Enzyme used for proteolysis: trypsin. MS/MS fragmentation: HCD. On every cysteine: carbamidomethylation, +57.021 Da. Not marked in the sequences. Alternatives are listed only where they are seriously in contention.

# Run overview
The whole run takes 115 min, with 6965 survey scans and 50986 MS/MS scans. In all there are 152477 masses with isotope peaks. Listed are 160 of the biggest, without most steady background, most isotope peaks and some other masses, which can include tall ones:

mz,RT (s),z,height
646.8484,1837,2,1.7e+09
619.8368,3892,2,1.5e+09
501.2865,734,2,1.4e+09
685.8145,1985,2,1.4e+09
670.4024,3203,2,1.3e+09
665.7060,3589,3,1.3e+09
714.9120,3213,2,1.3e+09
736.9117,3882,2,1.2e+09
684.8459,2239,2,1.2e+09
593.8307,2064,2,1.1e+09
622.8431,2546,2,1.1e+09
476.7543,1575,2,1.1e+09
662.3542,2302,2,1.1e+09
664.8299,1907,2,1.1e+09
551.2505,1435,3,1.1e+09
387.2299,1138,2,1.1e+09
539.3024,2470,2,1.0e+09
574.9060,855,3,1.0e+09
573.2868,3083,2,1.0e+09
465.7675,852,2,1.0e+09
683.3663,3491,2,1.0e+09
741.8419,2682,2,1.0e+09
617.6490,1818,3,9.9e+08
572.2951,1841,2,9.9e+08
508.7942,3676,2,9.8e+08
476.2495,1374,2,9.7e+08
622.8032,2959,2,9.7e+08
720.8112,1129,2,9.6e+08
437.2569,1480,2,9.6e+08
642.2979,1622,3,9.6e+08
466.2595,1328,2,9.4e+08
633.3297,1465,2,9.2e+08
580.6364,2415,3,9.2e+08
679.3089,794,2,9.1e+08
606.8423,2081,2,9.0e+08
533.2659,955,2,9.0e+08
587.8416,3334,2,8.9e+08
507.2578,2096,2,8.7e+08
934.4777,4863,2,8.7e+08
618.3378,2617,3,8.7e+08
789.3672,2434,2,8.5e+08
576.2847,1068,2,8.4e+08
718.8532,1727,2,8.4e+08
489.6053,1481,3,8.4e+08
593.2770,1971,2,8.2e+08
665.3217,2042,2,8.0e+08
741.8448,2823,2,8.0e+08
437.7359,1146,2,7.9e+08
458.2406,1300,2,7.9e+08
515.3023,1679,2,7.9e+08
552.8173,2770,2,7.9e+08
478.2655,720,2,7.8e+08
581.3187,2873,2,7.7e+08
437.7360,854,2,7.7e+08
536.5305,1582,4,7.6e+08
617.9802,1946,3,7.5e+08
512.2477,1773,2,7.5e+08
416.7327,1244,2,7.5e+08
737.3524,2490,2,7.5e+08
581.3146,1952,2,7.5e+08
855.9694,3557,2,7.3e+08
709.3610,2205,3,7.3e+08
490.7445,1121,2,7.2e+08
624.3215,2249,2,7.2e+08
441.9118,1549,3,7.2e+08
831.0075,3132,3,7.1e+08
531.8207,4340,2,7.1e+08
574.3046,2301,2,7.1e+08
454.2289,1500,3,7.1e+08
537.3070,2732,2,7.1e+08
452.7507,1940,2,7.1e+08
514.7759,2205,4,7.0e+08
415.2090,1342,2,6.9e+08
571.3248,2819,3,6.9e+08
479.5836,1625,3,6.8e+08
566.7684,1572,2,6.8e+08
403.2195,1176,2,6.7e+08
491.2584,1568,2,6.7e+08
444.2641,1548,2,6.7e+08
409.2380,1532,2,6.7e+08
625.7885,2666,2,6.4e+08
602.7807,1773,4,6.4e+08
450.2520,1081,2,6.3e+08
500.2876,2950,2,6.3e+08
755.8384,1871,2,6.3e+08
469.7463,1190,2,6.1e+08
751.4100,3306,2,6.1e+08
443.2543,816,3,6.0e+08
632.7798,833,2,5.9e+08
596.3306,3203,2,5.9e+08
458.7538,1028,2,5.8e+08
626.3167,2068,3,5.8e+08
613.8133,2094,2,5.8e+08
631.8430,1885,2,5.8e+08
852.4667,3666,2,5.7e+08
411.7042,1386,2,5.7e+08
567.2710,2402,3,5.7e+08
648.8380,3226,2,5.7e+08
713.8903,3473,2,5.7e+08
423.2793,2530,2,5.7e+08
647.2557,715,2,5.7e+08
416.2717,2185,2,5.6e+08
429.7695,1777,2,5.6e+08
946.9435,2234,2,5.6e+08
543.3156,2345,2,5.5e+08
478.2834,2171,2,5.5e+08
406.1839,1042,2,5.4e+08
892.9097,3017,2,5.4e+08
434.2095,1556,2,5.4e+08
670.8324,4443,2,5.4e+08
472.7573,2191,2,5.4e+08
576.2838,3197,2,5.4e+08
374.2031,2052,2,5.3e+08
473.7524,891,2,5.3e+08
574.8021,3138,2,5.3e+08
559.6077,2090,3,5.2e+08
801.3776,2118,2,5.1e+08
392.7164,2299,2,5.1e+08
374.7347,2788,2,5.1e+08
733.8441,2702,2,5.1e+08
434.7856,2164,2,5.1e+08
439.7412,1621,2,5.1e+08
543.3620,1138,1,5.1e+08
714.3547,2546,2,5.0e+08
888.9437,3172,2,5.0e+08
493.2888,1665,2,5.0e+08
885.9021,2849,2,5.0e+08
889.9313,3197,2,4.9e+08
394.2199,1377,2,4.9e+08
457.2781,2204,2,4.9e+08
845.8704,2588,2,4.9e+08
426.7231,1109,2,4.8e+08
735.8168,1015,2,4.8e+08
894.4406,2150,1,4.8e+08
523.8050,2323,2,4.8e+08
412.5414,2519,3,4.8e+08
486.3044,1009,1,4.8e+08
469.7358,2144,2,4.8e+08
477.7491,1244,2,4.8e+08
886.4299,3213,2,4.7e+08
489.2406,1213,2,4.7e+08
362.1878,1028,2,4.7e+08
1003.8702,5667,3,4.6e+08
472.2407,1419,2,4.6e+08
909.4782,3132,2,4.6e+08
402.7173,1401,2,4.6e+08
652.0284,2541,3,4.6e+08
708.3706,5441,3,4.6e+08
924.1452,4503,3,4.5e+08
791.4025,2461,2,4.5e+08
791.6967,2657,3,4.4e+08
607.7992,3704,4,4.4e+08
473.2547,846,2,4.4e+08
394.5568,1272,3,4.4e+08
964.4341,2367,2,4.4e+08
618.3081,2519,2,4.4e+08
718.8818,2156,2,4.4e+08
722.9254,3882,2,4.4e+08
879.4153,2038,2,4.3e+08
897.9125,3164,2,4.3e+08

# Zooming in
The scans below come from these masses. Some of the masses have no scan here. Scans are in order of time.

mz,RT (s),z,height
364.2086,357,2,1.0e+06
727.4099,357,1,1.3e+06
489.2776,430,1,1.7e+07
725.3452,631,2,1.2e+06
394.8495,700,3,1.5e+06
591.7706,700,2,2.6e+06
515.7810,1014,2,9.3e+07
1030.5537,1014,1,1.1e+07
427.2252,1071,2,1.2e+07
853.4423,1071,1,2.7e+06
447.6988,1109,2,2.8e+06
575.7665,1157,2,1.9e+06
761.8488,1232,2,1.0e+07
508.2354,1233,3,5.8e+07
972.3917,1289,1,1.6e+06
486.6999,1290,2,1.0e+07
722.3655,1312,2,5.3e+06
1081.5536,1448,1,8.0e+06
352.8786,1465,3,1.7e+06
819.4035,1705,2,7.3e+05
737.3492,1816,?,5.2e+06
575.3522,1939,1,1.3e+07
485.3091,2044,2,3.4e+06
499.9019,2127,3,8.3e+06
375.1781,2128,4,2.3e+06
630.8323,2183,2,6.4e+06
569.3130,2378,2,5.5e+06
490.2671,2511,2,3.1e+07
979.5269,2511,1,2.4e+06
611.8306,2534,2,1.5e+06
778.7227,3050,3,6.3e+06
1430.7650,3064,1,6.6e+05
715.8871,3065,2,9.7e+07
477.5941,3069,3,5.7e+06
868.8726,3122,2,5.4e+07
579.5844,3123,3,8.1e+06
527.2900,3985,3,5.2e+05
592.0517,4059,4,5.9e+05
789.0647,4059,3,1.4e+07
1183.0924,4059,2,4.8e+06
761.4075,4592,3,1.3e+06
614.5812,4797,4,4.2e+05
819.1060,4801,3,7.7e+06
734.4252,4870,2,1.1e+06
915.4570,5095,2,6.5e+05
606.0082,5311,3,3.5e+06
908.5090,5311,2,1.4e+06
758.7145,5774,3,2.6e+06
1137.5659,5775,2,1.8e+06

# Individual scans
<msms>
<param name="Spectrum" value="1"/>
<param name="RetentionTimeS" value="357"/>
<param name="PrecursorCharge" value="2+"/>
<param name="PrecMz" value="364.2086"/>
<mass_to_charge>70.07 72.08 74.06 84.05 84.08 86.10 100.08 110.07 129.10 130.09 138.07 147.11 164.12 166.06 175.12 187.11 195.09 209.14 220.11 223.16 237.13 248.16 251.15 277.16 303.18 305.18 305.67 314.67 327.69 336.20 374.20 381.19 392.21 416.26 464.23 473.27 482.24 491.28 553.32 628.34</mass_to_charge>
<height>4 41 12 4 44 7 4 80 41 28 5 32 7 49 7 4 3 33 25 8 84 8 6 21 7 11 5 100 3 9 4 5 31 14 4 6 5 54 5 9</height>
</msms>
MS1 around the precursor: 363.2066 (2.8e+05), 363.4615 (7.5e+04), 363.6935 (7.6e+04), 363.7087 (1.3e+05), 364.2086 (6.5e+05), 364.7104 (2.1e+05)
Assigned peaks: 147.11 = y1 +K, 248.16 = y2 +T, 305.18 = y3 +G, 392.21 = y4 +S, 491.28 = y5 +V, 628.34 = y6 +H, 314.67 = y6^2+, 237.13 = b2 +VH, 336.20 = b3 +V, 129.10 = y1-18, 130.09 = y1-17, 374.20 = y4-18, 473.27 = y5-18, 305.67 = y6-18^2+, 209.14 = a2, 187.11 = VS internal, 381.19 = HVSG internal, 72.08 = imm. V, 74.06 = imm. T, 84.08 = imm. K-17, 110.07 = imm. H
Possible peptides:
  VHVSGTK [almost certain, 99%]

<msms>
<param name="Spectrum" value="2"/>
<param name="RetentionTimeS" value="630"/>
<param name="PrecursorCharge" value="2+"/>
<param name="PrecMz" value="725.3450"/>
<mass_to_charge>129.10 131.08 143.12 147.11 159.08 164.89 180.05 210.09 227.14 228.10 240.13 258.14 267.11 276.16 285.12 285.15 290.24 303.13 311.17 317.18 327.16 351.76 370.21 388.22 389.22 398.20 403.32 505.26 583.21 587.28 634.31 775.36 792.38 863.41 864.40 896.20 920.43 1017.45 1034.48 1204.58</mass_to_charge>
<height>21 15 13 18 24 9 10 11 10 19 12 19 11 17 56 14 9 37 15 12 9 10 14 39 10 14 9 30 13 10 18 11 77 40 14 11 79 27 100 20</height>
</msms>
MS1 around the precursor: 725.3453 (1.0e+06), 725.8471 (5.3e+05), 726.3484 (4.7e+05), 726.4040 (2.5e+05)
Assigned peaks: 147.11 = y1 +K, 276.16 = y2 +E, 505.26 = y4 +TQ, 634.31 = y5 +E, 792.38 = y7 +GT, 863.41 = y8 +A, 920.43 = y9 +G, 1034.48 = y10 +N, 1204.58 = y12 +GI, 159.08 = b2 +AS, 303.13 = b4 +SG, 587.28 = b7 +ING, 129.10 = y1-18, 258.14 = y2-18, 1017.45 = y10-17, 228.10 = b3-18, 285.12 = b4-18, 398.20 = b5-18, 131.08 = a2
Possible peptides:
  ASSGINGAGTETQEK [almost certain, 99%]

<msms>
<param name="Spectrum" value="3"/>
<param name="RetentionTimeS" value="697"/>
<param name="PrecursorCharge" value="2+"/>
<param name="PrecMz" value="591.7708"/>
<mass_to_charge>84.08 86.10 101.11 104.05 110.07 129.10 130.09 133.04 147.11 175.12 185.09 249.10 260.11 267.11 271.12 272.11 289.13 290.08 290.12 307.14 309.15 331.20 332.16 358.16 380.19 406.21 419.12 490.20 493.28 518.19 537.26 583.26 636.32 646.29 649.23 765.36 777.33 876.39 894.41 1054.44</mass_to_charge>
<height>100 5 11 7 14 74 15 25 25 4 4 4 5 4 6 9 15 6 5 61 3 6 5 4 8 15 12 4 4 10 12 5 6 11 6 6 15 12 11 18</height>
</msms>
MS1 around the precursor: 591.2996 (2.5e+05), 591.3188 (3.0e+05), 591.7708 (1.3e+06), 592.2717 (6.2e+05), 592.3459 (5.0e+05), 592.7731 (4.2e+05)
Assigned peaks: 147.11 = y1 +K, 307.14 = y2 +C, 406.21 = y3 +V, 537.26 = y4 +M, 636.32 = y5 +V, 765.36 = y6 +E, 894.41 = y7 +E, 1054.44 = y8 +C, 289.13 = b2 +KC, 646.29 = b5 +EEV, 777.33 = b6 +M, 876.39 = b7 +V, 129.10 = y1-18, 130.09 = y1-17, 290.12 = y2-17, 271.12 = b2-18, 272.11 = b2-17, 101.11 = a1, 583.26 = precursor-17^2+, 260.11 = VC internal, 290.08 = CE internal, 358.16 = EEV internal, 419.12 = CEE internal, 518.19 = CEEV internal, 84.08 = imm. K-17, 104.05 = imm. M, 133.04 = imm. C(cam)
Possible peptides:
  KCEEVMVCK [almost certain, 99%]

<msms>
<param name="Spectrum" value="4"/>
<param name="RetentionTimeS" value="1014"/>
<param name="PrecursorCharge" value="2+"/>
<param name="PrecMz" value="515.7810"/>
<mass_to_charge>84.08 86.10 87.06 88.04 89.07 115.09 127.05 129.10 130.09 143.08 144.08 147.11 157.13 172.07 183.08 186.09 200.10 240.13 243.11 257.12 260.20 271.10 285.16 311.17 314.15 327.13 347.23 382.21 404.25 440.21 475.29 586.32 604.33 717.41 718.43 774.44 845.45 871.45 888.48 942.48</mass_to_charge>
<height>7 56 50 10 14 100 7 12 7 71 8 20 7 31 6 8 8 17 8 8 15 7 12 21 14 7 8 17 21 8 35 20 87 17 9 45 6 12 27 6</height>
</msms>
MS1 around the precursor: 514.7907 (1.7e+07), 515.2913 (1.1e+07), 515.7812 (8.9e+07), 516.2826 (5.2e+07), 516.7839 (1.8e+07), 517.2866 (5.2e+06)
Assigned peaks: 147.11 = y1 +K, 260.20 = y2 +I, 347.23 = y3 +S, 404.25 = y4 +G, 475.29 = y5 +A, 604.33 = y6 +E, 717.41 = y7 +I, 774.44 = y8 +G, 888.48 = y9 +N, 143.08 = b2 +AA, 257.12 = b3 +N, 314.15 = b4 +G, 129.10 = y1-18, 130.09 = y1-17, 586.32 = y6-18, 871.45 = y9-17, 942.48 = y10-17, 115.09 = a2, 144.08 = NG-28 internal, 172.07 = NG internal, 186.09 = AN internal, 243.11 = ANG internal, 285.16 = NGI internal, 84.08 = imm. K-17, 86.10 = imm. L/I, 87.06 = imm. N
Possible peptides:
  AANGIEAGSIK [almost certain, 99%]

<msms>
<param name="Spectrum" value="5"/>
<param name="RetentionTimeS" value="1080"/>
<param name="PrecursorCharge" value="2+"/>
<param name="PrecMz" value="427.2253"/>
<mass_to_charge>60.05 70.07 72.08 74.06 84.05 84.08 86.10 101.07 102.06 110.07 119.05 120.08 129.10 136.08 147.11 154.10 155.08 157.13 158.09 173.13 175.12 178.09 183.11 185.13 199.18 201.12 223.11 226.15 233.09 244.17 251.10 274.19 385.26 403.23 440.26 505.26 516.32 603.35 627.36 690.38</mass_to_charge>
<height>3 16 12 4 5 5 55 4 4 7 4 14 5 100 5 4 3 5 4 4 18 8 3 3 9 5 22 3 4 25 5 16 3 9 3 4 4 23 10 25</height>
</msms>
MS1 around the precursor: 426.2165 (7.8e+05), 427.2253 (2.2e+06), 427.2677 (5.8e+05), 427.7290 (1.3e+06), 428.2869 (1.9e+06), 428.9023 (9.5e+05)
Assigned peaks: 175.12 = y1 +R, 274.19 = y2 +V, 403.23 = y3 +E, 516.32 = y4 +I, 603.35 = y5 +S, 690.38 = y6 +S, 251.10 = b2 +YS, 158.09 = y1-17, 233.09 = b2-18, 223.11 = a2, 173.13 = SI-28 internal, 183.11 = SI-18 internal, 201.12 = SI internal, 60.05 = imm. S, 72.08 = imm. V, 84.05 = imm. E-18, 86.10 = imm. L/I, 102.06 = imm. E, 136.08 = imm. Y
Possible peptides:
  YSSIEVR [almost certain, 99%]

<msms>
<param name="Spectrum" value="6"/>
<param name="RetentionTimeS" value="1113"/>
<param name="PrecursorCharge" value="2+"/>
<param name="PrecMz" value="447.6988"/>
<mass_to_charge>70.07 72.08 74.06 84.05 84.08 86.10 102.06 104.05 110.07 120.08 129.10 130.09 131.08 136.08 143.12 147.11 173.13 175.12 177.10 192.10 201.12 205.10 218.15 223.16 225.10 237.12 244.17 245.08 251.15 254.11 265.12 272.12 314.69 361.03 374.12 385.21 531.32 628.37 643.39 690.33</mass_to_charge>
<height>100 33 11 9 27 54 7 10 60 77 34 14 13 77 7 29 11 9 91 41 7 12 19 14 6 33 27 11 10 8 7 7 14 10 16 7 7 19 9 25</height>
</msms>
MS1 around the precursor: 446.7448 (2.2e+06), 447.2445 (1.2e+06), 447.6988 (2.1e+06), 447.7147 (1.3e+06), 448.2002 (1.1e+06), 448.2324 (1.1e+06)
Assigned peaks: -
Possible peptides: not identified

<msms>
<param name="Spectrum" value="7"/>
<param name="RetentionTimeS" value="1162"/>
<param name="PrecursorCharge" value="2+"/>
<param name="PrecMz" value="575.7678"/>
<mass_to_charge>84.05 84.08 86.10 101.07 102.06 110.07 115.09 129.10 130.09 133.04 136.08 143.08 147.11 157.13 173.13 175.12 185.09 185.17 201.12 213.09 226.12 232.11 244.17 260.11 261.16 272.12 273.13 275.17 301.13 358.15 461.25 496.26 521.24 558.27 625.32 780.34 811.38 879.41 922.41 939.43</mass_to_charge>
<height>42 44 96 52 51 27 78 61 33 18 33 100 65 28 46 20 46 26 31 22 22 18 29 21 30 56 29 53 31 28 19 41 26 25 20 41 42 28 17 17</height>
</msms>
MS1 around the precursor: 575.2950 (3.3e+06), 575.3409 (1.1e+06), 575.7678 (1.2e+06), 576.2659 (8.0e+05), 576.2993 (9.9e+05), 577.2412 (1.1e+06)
Assigned peaks: 147.11 = y1 +K, 261.16 = y2 +N, 521.24 = y4 +ME, 780.34 = y6 +CV, 879.41 = y7 +V, 143.08 = b2 +AA, 272.12 = b3 +E, 129.10 = y1-18, 130.09 = y1-17, 115.09 = a2, 84.05 = imm. E-18, 84.08 = imm. K-17, 102.06 = imm. E, 133.04 = imm. C(cam)
Possible peptides:
  AAEVCVMENK [almost certain, 99%]

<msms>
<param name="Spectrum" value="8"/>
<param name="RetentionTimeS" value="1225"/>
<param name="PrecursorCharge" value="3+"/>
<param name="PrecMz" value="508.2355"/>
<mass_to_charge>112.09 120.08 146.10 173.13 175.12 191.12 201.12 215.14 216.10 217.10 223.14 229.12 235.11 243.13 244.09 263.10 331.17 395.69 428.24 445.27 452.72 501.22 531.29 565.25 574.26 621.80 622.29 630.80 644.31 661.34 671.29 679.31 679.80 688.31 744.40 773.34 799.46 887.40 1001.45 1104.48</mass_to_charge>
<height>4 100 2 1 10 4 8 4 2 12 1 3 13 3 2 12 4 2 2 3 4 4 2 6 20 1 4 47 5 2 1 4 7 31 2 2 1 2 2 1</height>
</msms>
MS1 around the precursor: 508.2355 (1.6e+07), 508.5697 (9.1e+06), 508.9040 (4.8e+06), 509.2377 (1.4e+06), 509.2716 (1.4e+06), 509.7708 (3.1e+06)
Assigned peaks: 175.12 = y1 +R, 445.27 = y3 +NR, 223.14 = y3^2+, 661.34 = y5 +SE, 331.17 = y5^2+, 395.69 = y6^2+ +E, 452.72 = y7^2+ +N, 574.26 = y9^2+ +EN, 630.80 = y10^2+ +L, 688.31 = y11^2+ +D, 263.10 = b2 +FD, 428.24 = y3-17, 644.31 = y5-17, 887.40 = y7-17, 1001.45 = y8-17, 501.22 = y8-17^2+, 565.25 = y9-18^2+, 621.80 = y10-18^2+, 622.29 = y10-17^2+, 679.31 = y11-18^2+, 679.80 = y11-17^2+, 235.11 = a2, 201.12 = DL-28 internal, 215.14 = LE-28 internal, 216.10 = EN-28 internal, 229.12 = DL internal, 243.13 = LE internal, 244.09 = EN internal, 112.09 = imm. R-17, 120.08 = imm. F
Possible peptides:
  FDLENNESENRR [almost certain, 99%]

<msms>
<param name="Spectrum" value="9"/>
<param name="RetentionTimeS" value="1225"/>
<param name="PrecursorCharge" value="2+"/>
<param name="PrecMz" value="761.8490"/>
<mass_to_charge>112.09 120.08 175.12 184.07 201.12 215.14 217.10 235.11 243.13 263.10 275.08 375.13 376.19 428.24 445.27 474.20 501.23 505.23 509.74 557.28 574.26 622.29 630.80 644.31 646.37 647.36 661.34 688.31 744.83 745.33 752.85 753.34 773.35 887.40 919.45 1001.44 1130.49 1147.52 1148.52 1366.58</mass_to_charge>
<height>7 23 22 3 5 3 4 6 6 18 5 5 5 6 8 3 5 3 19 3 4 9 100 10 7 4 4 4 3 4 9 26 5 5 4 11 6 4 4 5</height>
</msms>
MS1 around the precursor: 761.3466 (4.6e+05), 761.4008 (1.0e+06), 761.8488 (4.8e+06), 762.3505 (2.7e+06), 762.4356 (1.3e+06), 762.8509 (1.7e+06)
The same neutral mass as scan 8, in a different charge state and at about the same time. The peaks in common include scan 8's b2, y1, y3, y5, y9^2+, y10^2+ and y11^2+.
Assigned peaks: 175.12 = y1 +R, 445.27 = y3 +NR, 661.34 = y5 +SE, 509.74 = y8^2+ +NNE, 1147.52 = y9 +E, 574.26 = y9^2+, 630.80 = y10^2+ +L, 688.31 = y11^2+ +D, 263.10 = b2 +FD, 376.19 = b3 +L, 505.23 = b4 +E, 428.24 = y3-17, 557.28 = y4-17, 644.31 = y5-17, 773.35 = y6-17, 887.40 = y7-17, 1001.44 = y8-17, 501.23 = y8-17^2+, 1130.49 = y9-17, 622.29 = y10-17^2+, 235.11 = a2, 752.85 = precursor-18^2+, 753.34 = precursor-17^2+, 215.14 = LE-28 internal, 243.13 = LE internal, 112.09 = imm. R-17, 120.08 = imm. F, 1148.52 = y9 isotope
Possible peptides:
  FDLENNESENRR [almost certain, 99%]

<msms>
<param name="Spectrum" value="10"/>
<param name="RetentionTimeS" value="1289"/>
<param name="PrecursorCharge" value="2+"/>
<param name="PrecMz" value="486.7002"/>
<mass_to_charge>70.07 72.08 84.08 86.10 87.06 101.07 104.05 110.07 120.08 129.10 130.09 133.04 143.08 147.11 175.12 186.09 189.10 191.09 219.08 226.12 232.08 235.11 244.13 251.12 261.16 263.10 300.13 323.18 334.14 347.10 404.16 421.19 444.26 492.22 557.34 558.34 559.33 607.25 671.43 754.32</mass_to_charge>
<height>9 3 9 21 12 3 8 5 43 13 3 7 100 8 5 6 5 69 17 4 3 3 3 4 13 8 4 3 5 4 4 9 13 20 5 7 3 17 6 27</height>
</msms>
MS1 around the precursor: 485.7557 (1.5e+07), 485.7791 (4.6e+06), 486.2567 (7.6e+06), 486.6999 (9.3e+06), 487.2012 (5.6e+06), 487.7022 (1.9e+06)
Assigned peaks: 147.11 = y1 +K, 261.16 = y2 +N, 421.19 = y3 +C, 492.22 = y4 +A, 607.25 = y5 +D, 754.32 = y6 +F, 219.08 = b2 +SM, 129.10 = y1-18, 130.09 = y1-17, 244.13 = y2-17, 404.16 = y3-17, 191.09 = a2, 232.08 = AC internal, 235.11 = FD-28 internal, 263.10 = FD internal, 334.14 = FDA internal, 347.10 = DAC internal, 84.08 = imm. K-17, 87.06 = imm. N, 104.05 = imm. M, 120.08 = imm. F, 133.04 = imm. C(cam)
Possible peptides:
  SMFDACNK [almost certain, 99%]

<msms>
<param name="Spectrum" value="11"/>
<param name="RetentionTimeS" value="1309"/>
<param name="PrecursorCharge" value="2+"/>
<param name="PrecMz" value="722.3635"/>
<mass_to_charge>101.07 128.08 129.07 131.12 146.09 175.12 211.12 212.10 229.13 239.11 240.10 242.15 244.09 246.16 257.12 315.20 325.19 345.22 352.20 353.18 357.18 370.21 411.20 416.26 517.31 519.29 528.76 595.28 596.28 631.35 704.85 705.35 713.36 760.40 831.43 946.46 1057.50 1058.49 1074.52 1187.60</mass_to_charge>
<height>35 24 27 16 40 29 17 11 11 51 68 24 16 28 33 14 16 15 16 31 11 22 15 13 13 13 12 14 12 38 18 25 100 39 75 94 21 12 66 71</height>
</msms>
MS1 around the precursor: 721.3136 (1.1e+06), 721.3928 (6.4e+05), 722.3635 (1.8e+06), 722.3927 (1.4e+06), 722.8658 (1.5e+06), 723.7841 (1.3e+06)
Assigned peaks: 175.12 = y1 +R, 246.16 = y2 +A, 345.22 = y3 +V, 416.26 = y4 +A, 517.31 = y5 +T, 631.35 = y6 +N, 760.40 = y7 +E, 831.43 = y8 +A, 946.46 = y9 +D, 1074.52 = y10 +Q, 1187.60 = y11 +L, 257.12 = b2 +QQ, 370.21 = b3 +L, 528.76 = y10-18^2+, 239.11 = b2-18, 240.10 = b2-17, 352.20 = b3-18, 353.18 = b3-17, 595.28 = b5-18, 101.07 = a1, 229.13 = a2, 713.36 = precursor-18^2+, 242.15 = QL internal, 244.09 = QD internal, 357.18 = LQD internal
Possible peptides:
  QQLQDAENTAVAR [almost certain, 99%]

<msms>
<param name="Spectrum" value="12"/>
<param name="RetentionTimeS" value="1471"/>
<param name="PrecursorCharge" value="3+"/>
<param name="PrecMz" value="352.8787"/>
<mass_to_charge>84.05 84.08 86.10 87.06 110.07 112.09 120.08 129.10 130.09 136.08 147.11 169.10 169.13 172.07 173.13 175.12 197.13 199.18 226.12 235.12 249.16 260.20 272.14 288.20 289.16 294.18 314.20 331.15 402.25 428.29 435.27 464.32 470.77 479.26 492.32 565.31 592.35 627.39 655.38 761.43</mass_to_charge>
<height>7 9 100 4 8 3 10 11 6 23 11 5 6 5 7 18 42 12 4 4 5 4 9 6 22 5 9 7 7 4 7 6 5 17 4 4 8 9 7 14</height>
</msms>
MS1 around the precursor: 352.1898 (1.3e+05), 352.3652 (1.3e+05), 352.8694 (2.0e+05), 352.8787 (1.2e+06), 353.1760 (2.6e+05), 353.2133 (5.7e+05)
Assigned peaks: 147.11 = y1 +K, 294.18 = y2 +F, 197.13 = y3^2+ +V, 492.32 = y4 +V, 565.31 = b5, 129.10 = y1-18, 130.09 = y1-17, 470.77 = y8-17^2+, 84.08 = imm. K-17, 86.10 = imm. L/I, 87.06 = imm. N, 110.07 = imm. H, 120.08 = imm. F
Possible peptides:
  VLHTNVVFK [about even, 60%]
  anything else [about even, 40%]

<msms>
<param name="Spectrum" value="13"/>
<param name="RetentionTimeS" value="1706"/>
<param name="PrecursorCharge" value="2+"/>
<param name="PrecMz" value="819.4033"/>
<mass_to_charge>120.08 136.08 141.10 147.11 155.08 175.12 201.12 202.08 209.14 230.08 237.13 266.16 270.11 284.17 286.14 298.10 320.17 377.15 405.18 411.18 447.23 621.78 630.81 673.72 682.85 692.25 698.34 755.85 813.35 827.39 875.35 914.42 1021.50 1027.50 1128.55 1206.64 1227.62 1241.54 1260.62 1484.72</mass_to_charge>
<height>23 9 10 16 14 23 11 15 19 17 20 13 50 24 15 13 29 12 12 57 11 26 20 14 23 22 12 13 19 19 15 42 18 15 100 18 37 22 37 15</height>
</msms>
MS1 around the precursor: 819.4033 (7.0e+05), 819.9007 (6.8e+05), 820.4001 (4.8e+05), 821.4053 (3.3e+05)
Assigned peaks: 175.12 = y1 +R, 698.34 = y6, 827.39 = y7 +E, 914.42 = y8 +S, 1027.50 = y9 +L, 1128.55 = y10 +T, 1227.62 = y11 +V, 682.85 = y12^2+ +H, 411.18 = b3 +ICH, 320.17 = y2-18, 136.08 = imm. Y
Possible peptides:
  ICHVTLSETASTYR [almost certain, 99%]

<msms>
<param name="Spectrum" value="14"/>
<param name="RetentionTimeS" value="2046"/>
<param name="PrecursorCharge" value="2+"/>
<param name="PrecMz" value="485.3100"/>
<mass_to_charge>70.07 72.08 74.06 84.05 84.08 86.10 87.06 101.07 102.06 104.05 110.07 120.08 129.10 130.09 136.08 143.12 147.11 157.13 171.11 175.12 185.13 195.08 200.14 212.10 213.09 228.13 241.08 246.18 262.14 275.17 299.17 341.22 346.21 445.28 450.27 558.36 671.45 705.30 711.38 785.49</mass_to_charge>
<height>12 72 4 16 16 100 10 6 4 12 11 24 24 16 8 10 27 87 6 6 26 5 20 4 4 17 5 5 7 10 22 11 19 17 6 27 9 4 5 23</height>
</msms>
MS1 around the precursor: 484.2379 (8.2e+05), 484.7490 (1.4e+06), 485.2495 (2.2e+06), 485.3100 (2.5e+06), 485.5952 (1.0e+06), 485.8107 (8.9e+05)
Assigned peaks: 147.11 = y1 +K, 275.17 = y3 +GA, 346.21 = y4 +A, 445.28 = y5 +V, 558.36 = y6 +I, 671.45 = y7 +I, 785.49 = y8 +N, 185.13 = b2 +AI, 299.17 = b3 +N, 129.10 = y1-18, 130.09 = y1-17, 200.14 = y2-18, 157.13 = a2, 143.12 = VA-28 internal, 171.11 = VA internal, 228.13 = IN internal, 341.22 = INI internal, 72.08 = imm. V, 84.08 = imm. K-17, 86.10 = imm. L/I, 87.06 = imm. N
Possible peptides:
  AINIIVAGAK [almost certain, 99%]

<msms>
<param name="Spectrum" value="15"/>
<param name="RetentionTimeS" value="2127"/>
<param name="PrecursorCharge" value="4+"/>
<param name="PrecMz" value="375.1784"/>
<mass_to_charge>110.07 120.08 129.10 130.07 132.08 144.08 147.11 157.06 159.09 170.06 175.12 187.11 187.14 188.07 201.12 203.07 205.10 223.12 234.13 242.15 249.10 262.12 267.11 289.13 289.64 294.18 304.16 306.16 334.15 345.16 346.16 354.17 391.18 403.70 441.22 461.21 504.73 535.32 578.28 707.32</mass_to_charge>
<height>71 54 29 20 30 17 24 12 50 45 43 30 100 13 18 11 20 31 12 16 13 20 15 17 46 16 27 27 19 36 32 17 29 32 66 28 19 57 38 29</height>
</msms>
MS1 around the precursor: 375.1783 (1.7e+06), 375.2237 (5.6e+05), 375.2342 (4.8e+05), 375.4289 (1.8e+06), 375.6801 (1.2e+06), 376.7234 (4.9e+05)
Assigned peaks: 175.12 = y1 +R, 304.16 = y2 +E, 441.22 = y3 +H, 578.28 = y4 +H, 289.64 = y4^2+, 707.32 = y5 +E, 354.17 = y5^2+, 403.70 = y6^2+ +V, 461.21 = y7^2+ +D, 504.73 = y8^2+ +S, 334.15 = b2 +WF, 391.18 = b3 +G, 345.16 = y5-18^2+, 306.16 = a2, 187.11 = VS internal, 203.07 = SD internal, 205.10 = FG internal, 249.10 = EH-18 internal, 267.11 = EH internal, 110.07 = imm. H, 120.08 = imm. F, 159.09 = imm. W
Possible peptides:
  WFGVSDVEHHER [almost certain, 99%]

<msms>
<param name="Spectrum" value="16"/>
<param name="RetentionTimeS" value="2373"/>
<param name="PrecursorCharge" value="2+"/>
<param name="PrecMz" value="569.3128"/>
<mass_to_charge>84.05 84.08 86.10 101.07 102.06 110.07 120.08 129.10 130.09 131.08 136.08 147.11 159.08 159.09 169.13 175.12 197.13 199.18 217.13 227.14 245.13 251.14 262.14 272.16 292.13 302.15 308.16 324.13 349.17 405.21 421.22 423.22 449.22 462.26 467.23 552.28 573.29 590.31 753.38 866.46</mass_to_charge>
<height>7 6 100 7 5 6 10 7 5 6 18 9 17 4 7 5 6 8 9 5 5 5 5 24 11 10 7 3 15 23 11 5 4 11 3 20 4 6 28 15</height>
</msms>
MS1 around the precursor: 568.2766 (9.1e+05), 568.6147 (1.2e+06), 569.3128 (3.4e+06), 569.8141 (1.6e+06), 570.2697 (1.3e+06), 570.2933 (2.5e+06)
Assigned peaks: 147.11 = y1 +K, 262.14 = y2 +D, 349.17 = y3 +S, 462.26 = y4 +I, 590.31 = y5 +Q, 753.38 = y6 +Y, 866.46 = y7 +I, 159.08 = b2 +TG, 272.16 = b3 +L, 129.10 = y1-18, 130.09 = y1-17, 573.29 = y5-17, 131.08 = a2, 292.13 = YQ internal, 405.21 = IYQ internal, 84.05 = imm. Q-17, 84.08 = imm. K-17, 86.10 = imm. L/I, 101.07 = imm. Q, 136.08 = imm. Y
Possible peptides:
  TGLIYQISDK [almost certain, 99%]

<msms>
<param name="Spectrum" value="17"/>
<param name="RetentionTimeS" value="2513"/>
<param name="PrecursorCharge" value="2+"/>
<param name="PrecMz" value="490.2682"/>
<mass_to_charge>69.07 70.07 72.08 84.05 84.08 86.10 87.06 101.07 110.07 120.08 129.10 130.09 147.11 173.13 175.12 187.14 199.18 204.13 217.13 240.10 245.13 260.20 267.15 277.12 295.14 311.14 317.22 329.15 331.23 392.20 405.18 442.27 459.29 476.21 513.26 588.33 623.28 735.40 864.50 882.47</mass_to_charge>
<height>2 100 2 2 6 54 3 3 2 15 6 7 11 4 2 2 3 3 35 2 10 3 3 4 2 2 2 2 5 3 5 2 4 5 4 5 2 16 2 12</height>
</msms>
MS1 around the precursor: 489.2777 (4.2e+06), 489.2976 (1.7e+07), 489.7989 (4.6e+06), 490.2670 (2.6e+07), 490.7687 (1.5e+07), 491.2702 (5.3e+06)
Assigned peaks: 147.11 = y1 +K, 260.20 = y2 +L, 331.23 = y3 +A, 459.29 = y4 +Q, 588.33 = y5 +E, 735.40 = y6 +F, 882.47 = y7 +F, 245.13 = b2 +PF, 392.20 = b3 +F, 129.10 = y1-18, 130.09 = y1-17, 442.27 = y4-17, 217.13 = a2, 267.15 = FF-28 internal, 277.12 = FE internal, 295.14 = FF internal, 311.14 = EQA-18 internal, 329.15 = EQA internal, 405.18 = FEQ internal, 476.21 = FEQA internal, 70.07 = imm. P, 84.05 = imm. E-18, 84.08 = imm. K-17, 86.10 = imm. L/I, 101.07 = imm. Q, 120.08 = imm. F
Possible peptides:
  PFFEQALK [almost certain, 99%]

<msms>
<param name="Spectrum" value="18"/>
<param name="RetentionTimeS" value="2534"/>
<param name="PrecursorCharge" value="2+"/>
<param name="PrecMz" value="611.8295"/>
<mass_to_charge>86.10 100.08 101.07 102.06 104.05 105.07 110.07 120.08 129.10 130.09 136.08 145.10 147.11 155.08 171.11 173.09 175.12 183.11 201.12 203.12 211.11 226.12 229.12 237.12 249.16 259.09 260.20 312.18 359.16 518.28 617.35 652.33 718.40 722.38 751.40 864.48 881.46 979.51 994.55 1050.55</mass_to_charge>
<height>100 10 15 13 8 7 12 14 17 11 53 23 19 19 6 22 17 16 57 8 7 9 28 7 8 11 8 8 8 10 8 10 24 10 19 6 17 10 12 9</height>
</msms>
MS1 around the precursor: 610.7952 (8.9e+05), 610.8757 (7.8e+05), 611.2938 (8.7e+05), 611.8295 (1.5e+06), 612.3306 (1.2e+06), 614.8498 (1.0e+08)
Assigned peaks: 147.11 = y1 +K, 260.20 = y2 +I, 518.28 = y4 +EE, 617.35 = y5 +V, 718.40 = y6 +T, 881.46 = y7 +Y, 994.55 = y8 +L, 229.12 = b2 +EV, 129.10 = y1-18, 130.09 = y1-17, 211.11 = b2-18, 102.06 = a1, 201.12 = a2, 259.09 = EE internal, 86.10 = imm. L/I, 136.08 = imm. Y
Possible peptides:
  EVLYTVEEIK [highly likely, 90%]

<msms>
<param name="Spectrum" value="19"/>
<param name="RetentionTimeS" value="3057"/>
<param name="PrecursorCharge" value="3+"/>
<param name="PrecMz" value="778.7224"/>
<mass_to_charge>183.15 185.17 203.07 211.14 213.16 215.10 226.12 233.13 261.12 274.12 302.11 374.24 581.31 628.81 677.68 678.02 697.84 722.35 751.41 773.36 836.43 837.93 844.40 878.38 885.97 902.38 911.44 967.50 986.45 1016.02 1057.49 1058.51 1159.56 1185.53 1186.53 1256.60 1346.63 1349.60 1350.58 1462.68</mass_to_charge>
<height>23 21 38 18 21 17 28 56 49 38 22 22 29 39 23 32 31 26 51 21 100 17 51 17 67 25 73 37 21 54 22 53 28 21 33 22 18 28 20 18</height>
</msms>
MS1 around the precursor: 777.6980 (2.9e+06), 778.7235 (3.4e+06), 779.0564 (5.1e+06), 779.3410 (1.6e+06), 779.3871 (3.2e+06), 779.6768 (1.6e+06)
Assigned peaks: 374.24 = y3 +NIK, 836.43 = y15^2+, 885.97 = y16^2+ +V, 967.50 = y17^2+ +Y, 1016.02 = y18^2+ +P, 677.68 = y18^3+, 203.07 = b2 +SD, 678.02 = y18^3+ isotope
Possible peptides:
  SDTPYVGDDSSRPVEIEINIK [highly likely, 90%]

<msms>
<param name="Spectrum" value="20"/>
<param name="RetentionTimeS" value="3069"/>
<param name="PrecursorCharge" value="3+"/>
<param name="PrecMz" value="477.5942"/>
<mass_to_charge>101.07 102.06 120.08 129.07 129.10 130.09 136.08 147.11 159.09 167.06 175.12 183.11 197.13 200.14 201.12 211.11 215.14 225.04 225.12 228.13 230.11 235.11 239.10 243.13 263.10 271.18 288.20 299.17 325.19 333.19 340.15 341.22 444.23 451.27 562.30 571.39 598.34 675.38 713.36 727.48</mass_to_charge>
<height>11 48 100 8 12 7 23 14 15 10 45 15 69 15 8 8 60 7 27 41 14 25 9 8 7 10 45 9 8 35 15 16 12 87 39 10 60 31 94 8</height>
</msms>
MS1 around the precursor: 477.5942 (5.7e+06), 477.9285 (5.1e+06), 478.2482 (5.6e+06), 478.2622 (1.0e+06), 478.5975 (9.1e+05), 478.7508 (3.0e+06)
Assigned peaks: 147.11 = y1 +K, 333.19 = y2 +W, 562.30 = y4 +TQ, 675.38 = y5 +I, 228.13 = b2 +LN, 341.22 = b3 +L, 129.10 = y1-18, 130.09 = y1-17, 444.23 = y3-17, 211.11 = b2-17, 200.14 = a2, 299.17 = NLA internal, 101.07 = imm. Q, 102.06 = imm. E, 159.09 = imm. W
Possible peptides:
  LNLANTEITQWK [almost certain, 99%]

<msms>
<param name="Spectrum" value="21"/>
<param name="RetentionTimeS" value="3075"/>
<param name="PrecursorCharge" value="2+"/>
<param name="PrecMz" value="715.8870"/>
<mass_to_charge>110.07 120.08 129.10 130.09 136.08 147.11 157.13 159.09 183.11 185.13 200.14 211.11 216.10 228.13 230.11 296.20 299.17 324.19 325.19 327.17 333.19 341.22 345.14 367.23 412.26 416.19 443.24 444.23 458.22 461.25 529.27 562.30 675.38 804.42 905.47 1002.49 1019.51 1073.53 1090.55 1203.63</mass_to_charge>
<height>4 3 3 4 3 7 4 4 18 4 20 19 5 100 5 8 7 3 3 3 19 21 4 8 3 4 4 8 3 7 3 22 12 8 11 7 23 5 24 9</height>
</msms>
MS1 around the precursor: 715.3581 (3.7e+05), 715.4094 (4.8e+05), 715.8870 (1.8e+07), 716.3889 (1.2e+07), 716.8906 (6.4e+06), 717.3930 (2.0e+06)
Same neutral mass as scan 20, at another charge and at about the same time. Recurring here: that scan's b2, b3, y1, y2, y4 and y5.
Assigned peaks: 147.11 = y1 +K, 333.19 = y2 +W, 461.25 = y3 +Q, 562.30 = y4 +T, 675.38 = y5 +I, 804.42 = y6 +E, 905.47 = y7 +T, 1019.51 = y8 +N, 1090.55 = y9 +A, 1203.63 = y10 +L, 228.13 = b2 +LN, 341.22 = b3 +L, 412.26 = b4 +A, 129.10 = y1-18, 130.09 = y1-17, 443.24 = y3-18, 444.23 = y3-17, 1002.49 = y8-17, 1073.53 = y9-17, 211.11 = b2-17, 324.19 = b3-17, 200.14 = a2, 157.13 = LA-28 internal, 185.13 = LA internal, 216.10 = NT internal, 230.11 = TQ internal, 299.17 = NLA internal, 345.14 = NTE internal, 458.22 = NTEI internal, 159.09 = imm. W
Possible peptides:
  LNLANTEITQWK [almost certain, 99%]

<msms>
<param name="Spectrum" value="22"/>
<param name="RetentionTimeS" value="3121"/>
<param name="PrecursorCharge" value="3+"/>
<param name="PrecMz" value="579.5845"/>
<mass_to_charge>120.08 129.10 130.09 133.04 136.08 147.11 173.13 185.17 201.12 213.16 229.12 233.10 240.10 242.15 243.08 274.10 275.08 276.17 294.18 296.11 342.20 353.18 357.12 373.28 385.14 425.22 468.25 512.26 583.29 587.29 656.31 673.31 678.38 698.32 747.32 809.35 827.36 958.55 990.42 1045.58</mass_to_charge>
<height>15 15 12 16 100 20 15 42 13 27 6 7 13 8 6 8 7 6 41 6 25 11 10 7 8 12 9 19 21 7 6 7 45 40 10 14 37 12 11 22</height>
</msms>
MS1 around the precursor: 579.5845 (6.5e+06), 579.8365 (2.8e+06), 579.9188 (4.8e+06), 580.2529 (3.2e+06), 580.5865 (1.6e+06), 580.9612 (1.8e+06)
Assigned peaks: 147.11 = y1 +K, 294.18 = y2 +F, 425.22 = y3 +M, 512.26 = y4 +S, 583.29 = y5 +A, 698.32 = y6 +D, 827.36 = y7 +E, 990.42 = y8 +Y, 213.16 = b2 +LV, 342.20 = b3 +E, 587.29 = b5 +MN, 747.32 = b6 +C, 129.10 = y1-18, 130.09 = y1-17, 276.17 = y2-18, 809.35 = y7-18, 185.17 = a2, 201.12 = VE-28 internal, 229.12 = VE internal, 274.10 = DAS internal, 275.08 = NC internal, 120.08 = imm. F, 133.04 = imm. C(cam), 136.08 = imm. Y
Possible peptides:
  LVEMNCYEDASMFK [almost certain, 99%]

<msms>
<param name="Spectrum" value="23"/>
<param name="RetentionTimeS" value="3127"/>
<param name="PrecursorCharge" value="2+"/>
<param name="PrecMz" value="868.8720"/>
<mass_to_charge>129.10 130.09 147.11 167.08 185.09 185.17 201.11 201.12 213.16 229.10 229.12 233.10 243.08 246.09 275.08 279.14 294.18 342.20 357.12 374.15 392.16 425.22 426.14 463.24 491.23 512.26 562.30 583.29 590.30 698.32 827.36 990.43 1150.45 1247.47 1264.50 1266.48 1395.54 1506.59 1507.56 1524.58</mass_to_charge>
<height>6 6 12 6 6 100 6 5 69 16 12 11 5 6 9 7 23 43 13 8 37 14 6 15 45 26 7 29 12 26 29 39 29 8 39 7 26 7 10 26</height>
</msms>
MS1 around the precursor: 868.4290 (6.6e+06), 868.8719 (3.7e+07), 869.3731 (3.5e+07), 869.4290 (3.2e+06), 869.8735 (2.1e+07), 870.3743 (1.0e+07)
Same neutral mass as scan 22, at another charge and at about the same time. The peaks in common include that scan's y1, y2, y3, y4, y5, y6, y7 and y8.
Assigned peaks: 147.11 = y1 +K, 294.18 = y2 +F, 425.22 = y3 +M, 512.26 = y4 +S, 583.29 = y5 +A, 698.32 = y6 +D, 827.36 = y7 +E, 990.43 = y8 +Y, 1150.45 = y9 +C, 1264.50 = y10 +N, 1395.54 = y11 +M, 1524.58 = y12 +E, 213.16 = b2 +LV, 342.20 = b3 +E, 129.10 = y1-18, 130.09 = y1-17, 1247.47 = y10-17, 1507.56 = y12-17, 185.17 = a2, 201.12 = VE-28 internal, 229.12 = VE internal, 246.09 = MN internal, 275.08 = NC internal
Possible peptides:
  LVEMNCYEDASMFK [almost certain, 99%]

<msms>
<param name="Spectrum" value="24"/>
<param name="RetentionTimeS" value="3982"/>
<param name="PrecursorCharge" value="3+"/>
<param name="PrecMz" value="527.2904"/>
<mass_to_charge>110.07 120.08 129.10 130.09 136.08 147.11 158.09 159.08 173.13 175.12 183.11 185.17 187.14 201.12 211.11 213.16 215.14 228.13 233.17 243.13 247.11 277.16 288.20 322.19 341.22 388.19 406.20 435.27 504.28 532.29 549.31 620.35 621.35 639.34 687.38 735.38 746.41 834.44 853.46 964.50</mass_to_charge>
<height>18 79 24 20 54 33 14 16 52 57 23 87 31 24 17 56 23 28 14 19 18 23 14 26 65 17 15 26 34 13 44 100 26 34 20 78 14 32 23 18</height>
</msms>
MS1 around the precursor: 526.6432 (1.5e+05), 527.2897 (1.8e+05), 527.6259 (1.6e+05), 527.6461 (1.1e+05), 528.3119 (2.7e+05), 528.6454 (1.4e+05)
Assigned peaks: 175.12 = y1 +R, 322.19 = y2 +F, 435.27 = y3 +L, 549.31 = y4 +N, 620.35 = y5 +A, 735.38 = y6 +D, 834.44 = y7 +V, 213.16 = b2 +IV, 341.22 = b3 +Q, 504.28 = b4 +Y, 746.41 = b6 +LE, 158.09 = y1-17, 532.29 = y4-17, 185.17 = a2, 215.14 = LE-28 internal, 228.13 = VQ internal, 243.13 = LE internal, 277.16 = YL internal, 120.08 = imm. F, 136.08 = imm. Y
Possible peptides:
  IVQYLEVDANLFR [almost certain, 99%]

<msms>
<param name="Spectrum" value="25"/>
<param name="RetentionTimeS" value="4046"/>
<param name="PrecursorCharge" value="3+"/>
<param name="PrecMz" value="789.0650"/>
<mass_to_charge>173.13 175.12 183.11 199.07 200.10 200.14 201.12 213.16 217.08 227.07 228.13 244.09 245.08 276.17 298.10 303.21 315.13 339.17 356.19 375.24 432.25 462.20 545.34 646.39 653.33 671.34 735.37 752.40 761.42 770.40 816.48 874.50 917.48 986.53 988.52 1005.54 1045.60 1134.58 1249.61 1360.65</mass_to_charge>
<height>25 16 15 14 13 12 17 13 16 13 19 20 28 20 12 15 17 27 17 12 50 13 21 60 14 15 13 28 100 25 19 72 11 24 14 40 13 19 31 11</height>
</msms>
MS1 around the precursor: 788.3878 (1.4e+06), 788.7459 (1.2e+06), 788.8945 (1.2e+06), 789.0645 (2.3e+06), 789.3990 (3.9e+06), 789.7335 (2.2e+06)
Assigned peaks: 175.12 = y1 +R, 276.17 = y2 +T, 375.24 = y3 +V, 432.25 = y4 +G, 545.34 = y5 +I, 646.39 = y6 +T, 761.42 = y7 +D, 874.50 = y8 +I, 1005.54 = y9 +M, 1134.58 = y10 +E, 1249.61 = y11 +D, 228.13 = b2 +QV, 356.19 = b3 +Q, 671.34 = b6 +VDT, 770.40 = b7 +V, 917.48 = b8 +F, 988.52 = b9 +A, 1360.65 = b12 +QDE, 339.17 = b3-17, 653.33 = b6-18, 752.40 = b7-18, 200.14 = a2, 173.13 = TV-28 internal, 183.11 = TV-18 internal, 199.07 = DT-18 internal, 200.10 = AQ internal, 201.12 = TV internal, 217.08 = DT internal, 227.07 = DE-18 internal, 244.09 = QD internal, 245.08 = DE internal, 315.13 = AQD internal, 462.20 = FAQD internal
Possible peptides:
  QVQVDTVFAQDEMIDTIGVTR [almost certain, 99%]

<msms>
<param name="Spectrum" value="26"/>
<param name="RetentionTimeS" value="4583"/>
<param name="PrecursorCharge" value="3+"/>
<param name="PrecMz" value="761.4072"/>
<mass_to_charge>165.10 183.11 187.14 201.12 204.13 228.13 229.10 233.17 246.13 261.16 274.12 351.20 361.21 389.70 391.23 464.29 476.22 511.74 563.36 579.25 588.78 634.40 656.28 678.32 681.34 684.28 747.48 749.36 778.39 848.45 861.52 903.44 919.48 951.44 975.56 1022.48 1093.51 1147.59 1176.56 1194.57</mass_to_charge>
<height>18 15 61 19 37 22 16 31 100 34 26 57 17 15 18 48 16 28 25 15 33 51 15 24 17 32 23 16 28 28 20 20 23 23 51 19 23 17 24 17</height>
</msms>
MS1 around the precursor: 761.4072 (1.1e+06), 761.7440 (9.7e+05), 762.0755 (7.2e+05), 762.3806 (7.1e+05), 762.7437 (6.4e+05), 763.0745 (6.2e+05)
Assigned peaks: 204.13 = y2 +GK, 351.20 = y3 +F, 464.29 = y4 +L, 563.36 = y5 +V, 634.40 = y6 +A, 747.48 = y7 +L, 861.52 = y8 +N, 975.56 = y9 +N, 274.12 = b2 +CL, 684.28 = b6, 951.44 = b9 +PAV, 476.22 = b9^2+, 1022.48 = b10 +A, 511.74 = b10^2+, 1093.51 = b11 +A, 1194.57 = b12 +T, 1176.56 = b12-18, 588.78 = b12-18^2+, 246.13 = a2, 656.28 = a6, 228.13 = LN internal, 233.17 = LF-28 internal, 261.16 = LF internal
Possible peptides:
  CLGESHPAVAATLNNLAVLFGK [almost certain, 99%]

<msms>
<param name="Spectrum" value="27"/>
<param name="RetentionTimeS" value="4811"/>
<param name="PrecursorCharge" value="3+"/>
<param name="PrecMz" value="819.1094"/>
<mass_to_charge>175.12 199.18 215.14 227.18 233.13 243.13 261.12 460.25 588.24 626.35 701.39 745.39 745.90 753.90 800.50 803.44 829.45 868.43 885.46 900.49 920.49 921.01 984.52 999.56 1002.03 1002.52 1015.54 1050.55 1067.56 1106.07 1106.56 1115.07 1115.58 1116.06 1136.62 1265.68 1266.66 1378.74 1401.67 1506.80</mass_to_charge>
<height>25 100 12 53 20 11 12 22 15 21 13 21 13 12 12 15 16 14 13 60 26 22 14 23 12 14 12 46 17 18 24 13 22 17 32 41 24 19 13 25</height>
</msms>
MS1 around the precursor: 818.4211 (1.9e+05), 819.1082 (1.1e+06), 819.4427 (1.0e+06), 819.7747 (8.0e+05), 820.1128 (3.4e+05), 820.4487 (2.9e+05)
Assigned peaks: 175.12 = y1 +R, 460.25 = y4 +GID, 701.39 = y6 +QI, 829.45 = y7 +Q, 900.49 = y8 +A, 999.56 = y9 +V, 1136.62 = y10 +H, 1265.68 = y11 +E, 1378.74 = y12 +I, 1506.80 = y13 +Q, 753.90 = y13^2+, 803.44 = y14^2+ +V, 920.49 = y16^2+ +SF, 1002.03 = y17^2+ +Y, 1050.55 = y18^2+ +P, 1115.07 = y19^2+ +E, 227.18 = b2 +II, 745.39 = y13-17^2+, 1106.07 = y19-18^2+, 1106.56 = y19-17^2+, 199.18 = a2, 215.14 = IE-28 internal, 233.13 = PY-28 internal, 243.13 = IE internal, 261.12 = PY internal, 1115.58 = y19^2+ isotope
Possible peptides:
  IIEPYSFVQIEHVAQQIGIDR [almost certain, 99%]

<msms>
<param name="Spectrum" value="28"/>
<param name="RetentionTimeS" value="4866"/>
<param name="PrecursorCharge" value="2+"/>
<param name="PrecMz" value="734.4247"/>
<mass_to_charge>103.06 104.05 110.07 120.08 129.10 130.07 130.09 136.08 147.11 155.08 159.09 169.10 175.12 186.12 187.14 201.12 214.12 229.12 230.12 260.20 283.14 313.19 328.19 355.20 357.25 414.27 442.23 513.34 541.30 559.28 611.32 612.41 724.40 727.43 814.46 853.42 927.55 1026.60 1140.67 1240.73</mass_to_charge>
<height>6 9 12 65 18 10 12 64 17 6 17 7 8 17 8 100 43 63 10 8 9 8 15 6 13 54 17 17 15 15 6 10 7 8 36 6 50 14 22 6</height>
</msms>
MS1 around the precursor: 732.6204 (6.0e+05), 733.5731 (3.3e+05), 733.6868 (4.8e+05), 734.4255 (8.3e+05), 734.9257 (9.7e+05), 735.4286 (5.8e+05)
Assigned peaks: 147.11 = y1 +K, 260.20 = y2 +L, 357.25 = y3 +P, 414.27 = y4 +G, 513.34 = y5 +V, 612.41 = y6 +V, 727.43 = y7 +D, 814.46 = y8 +S, 927.55 = y9 +L, 1026.60 = y10 +V, 1140.67 = y11 +N, 229.12 = b2 +DI, 328.19 = b3 +V, 442.23 = b4 +N, 541.30 = b5 +V, 129.10 = y1-18, 130.09 = y1-17, 724.40 = b7-17, 201.12 = a2, 155.08 = GP internal, 186.12 = VN-28 internal, 214.12 = VN internal, 313.19 = VNV internal
Possible peptides:
  DIVNVLSDVVGPLK [almost certain, 99%]

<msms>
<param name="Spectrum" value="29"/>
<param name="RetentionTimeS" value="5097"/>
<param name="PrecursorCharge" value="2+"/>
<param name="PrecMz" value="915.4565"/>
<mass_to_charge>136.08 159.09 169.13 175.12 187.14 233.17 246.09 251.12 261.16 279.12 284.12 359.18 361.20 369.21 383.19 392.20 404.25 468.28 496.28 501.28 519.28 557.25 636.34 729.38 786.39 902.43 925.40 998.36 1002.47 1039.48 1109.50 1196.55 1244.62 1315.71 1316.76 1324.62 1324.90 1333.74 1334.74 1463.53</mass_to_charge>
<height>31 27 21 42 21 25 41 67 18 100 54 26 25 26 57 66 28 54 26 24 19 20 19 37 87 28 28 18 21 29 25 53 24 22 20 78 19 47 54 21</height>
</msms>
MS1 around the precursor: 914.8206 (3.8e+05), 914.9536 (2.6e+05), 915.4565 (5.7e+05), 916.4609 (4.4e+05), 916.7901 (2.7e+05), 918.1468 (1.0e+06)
Assigned peaks: 175.12 = y1 +R, 361.20 = y2 +W, 925.40 = y6, 1196.55 = y9 +SAL, 1324.62 = y10 +Q, 279.12 = b2 +MF, 392.20 = b3 +L, 251.12 = a2, 159.09 = imm. W
Possible peptides:
  MFLIQSALCQFEWR selected as M+1 [highly likely, 90%]

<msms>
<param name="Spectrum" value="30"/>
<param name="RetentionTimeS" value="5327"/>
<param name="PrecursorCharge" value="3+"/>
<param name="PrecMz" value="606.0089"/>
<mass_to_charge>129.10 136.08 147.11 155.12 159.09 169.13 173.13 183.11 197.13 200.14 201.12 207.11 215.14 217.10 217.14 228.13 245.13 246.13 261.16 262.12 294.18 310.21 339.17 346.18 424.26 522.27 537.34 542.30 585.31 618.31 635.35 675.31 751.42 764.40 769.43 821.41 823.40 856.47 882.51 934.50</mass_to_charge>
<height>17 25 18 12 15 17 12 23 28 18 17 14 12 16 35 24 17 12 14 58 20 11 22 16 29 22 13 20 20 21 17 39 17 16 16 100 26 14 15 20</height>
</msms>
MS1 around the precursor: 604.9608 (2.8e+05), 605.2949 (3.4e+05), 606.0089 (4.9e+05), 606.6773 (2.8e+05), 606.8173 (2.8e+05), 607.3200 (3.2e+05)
Assigned peaks: 147.11 = y1 +K, 294.18 = y2 +F, 522.27 = y4 +NN, 635.35 = y5 +I, 764.40 = y6 +E, 821.41 = y7 +G, 934.50 = y8 +L, 245.13 = b2 +ML, 346.18 = b3 +T, 542.30 = b5 +PV, 769.43 = b7 +IN, 882.51 = b8 +L, 129.10 = y1-18, 751.42 = b7-18, 217.14 = a2, 169.13 = PV-28 internal, 197.13 = PV internal, 200.14 = IN-28 internal, 215.14 = LT internal, 228.13 = IN internal, 262.12 = NF internal, 310.21 = PVI internal, 424.26 = PVIN internal, 537.34 = PVINL internal
Possible peptides:
  MLTPVINLLGEINNFK [almost certain, 99%]

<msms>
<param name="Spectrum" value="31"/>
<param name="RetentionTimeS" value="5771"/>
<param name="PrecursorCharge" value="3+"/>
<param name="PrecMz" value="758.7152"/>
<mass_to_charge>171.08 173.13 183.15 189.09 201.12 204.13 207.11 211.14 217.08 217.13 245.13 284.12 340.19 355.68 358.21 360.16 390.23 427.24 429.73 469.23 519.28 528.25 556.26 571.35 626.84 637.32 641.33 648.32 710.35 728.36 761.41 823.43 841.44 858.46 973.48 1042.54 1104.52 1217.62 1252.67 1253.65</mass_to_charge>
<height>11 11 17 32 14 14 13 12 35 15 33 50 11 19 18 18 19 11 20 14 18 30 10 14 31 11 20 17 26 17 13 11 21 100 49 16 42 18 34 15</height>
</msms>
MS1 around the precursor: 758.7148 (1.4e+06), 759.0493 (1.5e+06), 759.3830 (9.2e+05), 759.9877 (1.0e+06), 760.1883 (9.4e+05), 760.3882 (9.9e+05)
Assigned peaks: 204.13 = y2 +GK, 390.23 = y4 +SV, 519.28 = y5 +E, 648.32 = y6 +E, 761.41 = y7 +L, 858.46 = y8 +P, 429.73 = y8^2+, 973.48 = y9 +D, 1104.52 = y10 +M, 1217.62 = y11 +L, 217.08 = b2 +SE, 841.44 = y8-17, 189.09 = a2, 173.13 = IS-28 internal, 183.15 = PL-28 internal, 201.12 = IS internal, 211.14 = PL internal, 217.13 = PF-28 internal, 245.13 = PF internal, 284.12 = PAD internal, 340.19 = PLE internal, 358.21 = PFI internal, 360.16 = DPF internal, 469.23 = PLEE internal, 528.25 = PADPF internal, 556.26 = PLEES internal, 641.33 = PADPFI internal
Possible peptides:
  SEPADPFISLLMDPLEESVGK [almost certain, 99%]

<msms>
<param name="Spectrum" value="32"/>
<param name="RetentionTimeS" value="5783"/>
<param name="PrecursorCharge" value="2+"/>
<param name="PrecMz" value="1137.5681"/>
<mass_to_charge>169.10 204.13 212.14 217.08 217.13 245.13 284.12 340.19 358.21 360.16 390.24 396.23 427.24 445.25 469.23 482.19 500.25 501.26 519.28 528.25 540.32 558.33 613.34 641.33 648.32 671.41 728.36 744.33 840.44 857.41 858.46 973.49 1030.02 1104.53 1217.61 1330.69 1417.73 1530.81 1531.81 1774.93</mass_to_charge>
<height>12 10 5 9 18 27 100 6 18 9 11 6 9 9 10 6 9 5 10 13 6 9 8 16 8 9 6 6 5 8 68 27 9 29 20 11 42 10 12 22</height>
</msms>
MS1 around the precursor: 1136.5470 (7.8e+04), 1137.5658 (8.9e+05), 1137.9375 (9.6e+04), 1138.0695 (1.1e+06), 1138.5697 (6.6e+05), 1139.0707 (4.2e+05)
Same neutral mass as scan 31, in a different charge state and at about the same time. The peaks in common include that scan's y2, y4, y5, y6, y8, y9, y10 and y11.
Assigned peaks: 204.13 = y2 +GK, 390.24 = y4 +SV, 519.28 = y5 +E, 648.32 = y6 +E, 858.46 = y8 +PL, 973.49 = y9 +D, 1104.53 = y10 +M, 1217.61 = y11 +L, 1330.69 = y12 +L, 1417.73 = y13 +S, 1530.81 = y14 +I, 1774.93 = y16 +PF, 217.08 = b2 +SE, 744.33 = b7, 857.41 = b8 +I, 482.19 = b5-18, 169.10 = PA internal, 217.13 = PF-28 internal, 245.13 = PF internal, 284.12 = PAD internal, 340.19 = PLE internal, 358.21 = PFI internal, 360.16 = DPF internal, 445.25 = PFIS internal, 469.23 = PLEE internal, 528.25 = PADPF internal, 558.33 = PFISL internal, 641.33 = PADPFI internal, 671.41 = PFISLL internal, 1531.81 = y14 isotope
Possible peptides:
  SEPADPFISLLMDPLEESVGK [almost certain, 99%]

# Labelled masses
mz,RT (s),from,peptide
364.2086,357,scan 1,VHVSGTK
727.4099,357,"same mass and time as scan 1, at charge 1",VHVSGTK
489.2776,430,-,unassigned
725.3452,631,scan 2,ASSGINGAGTETQEK
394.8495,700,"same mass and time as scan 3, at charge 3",KCEEVMVCK
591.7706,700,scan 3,KCEEVMVCK
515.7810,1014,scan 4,AANGIEAGSIK
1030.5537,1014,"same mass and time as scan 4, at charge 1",AANGIEAGSIK
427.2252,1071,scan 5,YSSIEVR
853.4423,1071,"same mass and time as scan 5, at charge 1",YSSIEVR
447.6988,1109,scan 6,unassigned
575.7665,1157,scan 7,AAEVCVMENK
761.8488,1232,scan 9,FDLENNESENRR
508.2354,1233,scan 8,FDLENNESENRR
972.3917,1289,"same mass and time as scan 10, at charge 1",SMFDACNK
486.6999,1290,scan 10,SMFDACNK
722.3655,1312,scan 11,QQLQDAENTAVAR
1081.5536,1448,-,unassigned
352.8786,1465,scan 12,VLHTNVVFK (uncertain)
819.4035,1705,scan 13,ICHVTLSETASTYR
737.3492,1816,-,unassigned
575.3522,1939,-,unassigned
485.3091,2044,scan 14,AINIIVAGAK
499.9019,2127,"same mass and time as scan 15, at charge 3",WFGVSDVEHHER
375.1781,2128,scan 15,WFGVSDVEHHER
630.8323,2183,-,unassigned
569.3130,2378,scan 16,TGLIYQISDK
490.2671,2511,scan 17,PFFEQALK
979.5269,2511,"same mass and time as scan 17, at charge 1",PFFEQALK
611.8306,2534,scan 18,EVLYTVEEIK
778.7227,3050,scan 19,SDTPYVGDDSSRPVEIEINIK
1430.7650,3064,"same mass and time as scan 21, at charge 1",LNLANTEITQWK
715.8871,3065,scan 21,LNLANTEITQWK
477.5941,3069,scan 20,LNLANTEITQWK
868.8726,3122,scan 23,LVEMNCYEDASMFK
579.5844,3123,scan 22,LVEMNCYEDASMFK
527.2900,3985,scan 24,IVQYLEVDANLFR
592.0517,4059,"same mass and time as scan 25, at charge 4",QVQVDTVFAQDEMIDTIGVTR
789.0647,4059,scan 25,QVQVDTVFAQDEMIDTIGVTR
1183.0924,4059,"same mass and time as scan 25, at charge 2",QVQVDTVFAQDEMIDTIGVTR
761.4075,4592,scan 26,CLGESHPAVAATLNNLAVLFGK
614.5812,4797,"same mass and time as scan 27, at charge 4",IIEPYSFVQIEHVAQQIGIDR
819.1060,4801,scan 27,IIEPYSFVQIEHVAQQIGIDR
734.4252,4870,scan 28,DIVNVLSDVVGPLK
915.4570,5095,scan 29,MFLIQSALCQFEWR selected as M+1
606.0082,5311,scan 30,MLTPVINLLGEINNFK
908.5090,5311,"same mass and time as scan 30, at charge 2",MLTPVINLLGEINNFK
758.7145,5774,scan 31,SEPADPFISLLMDPLEESVGK
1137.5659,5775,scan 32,SEPADPFISLLMDPLEESVGK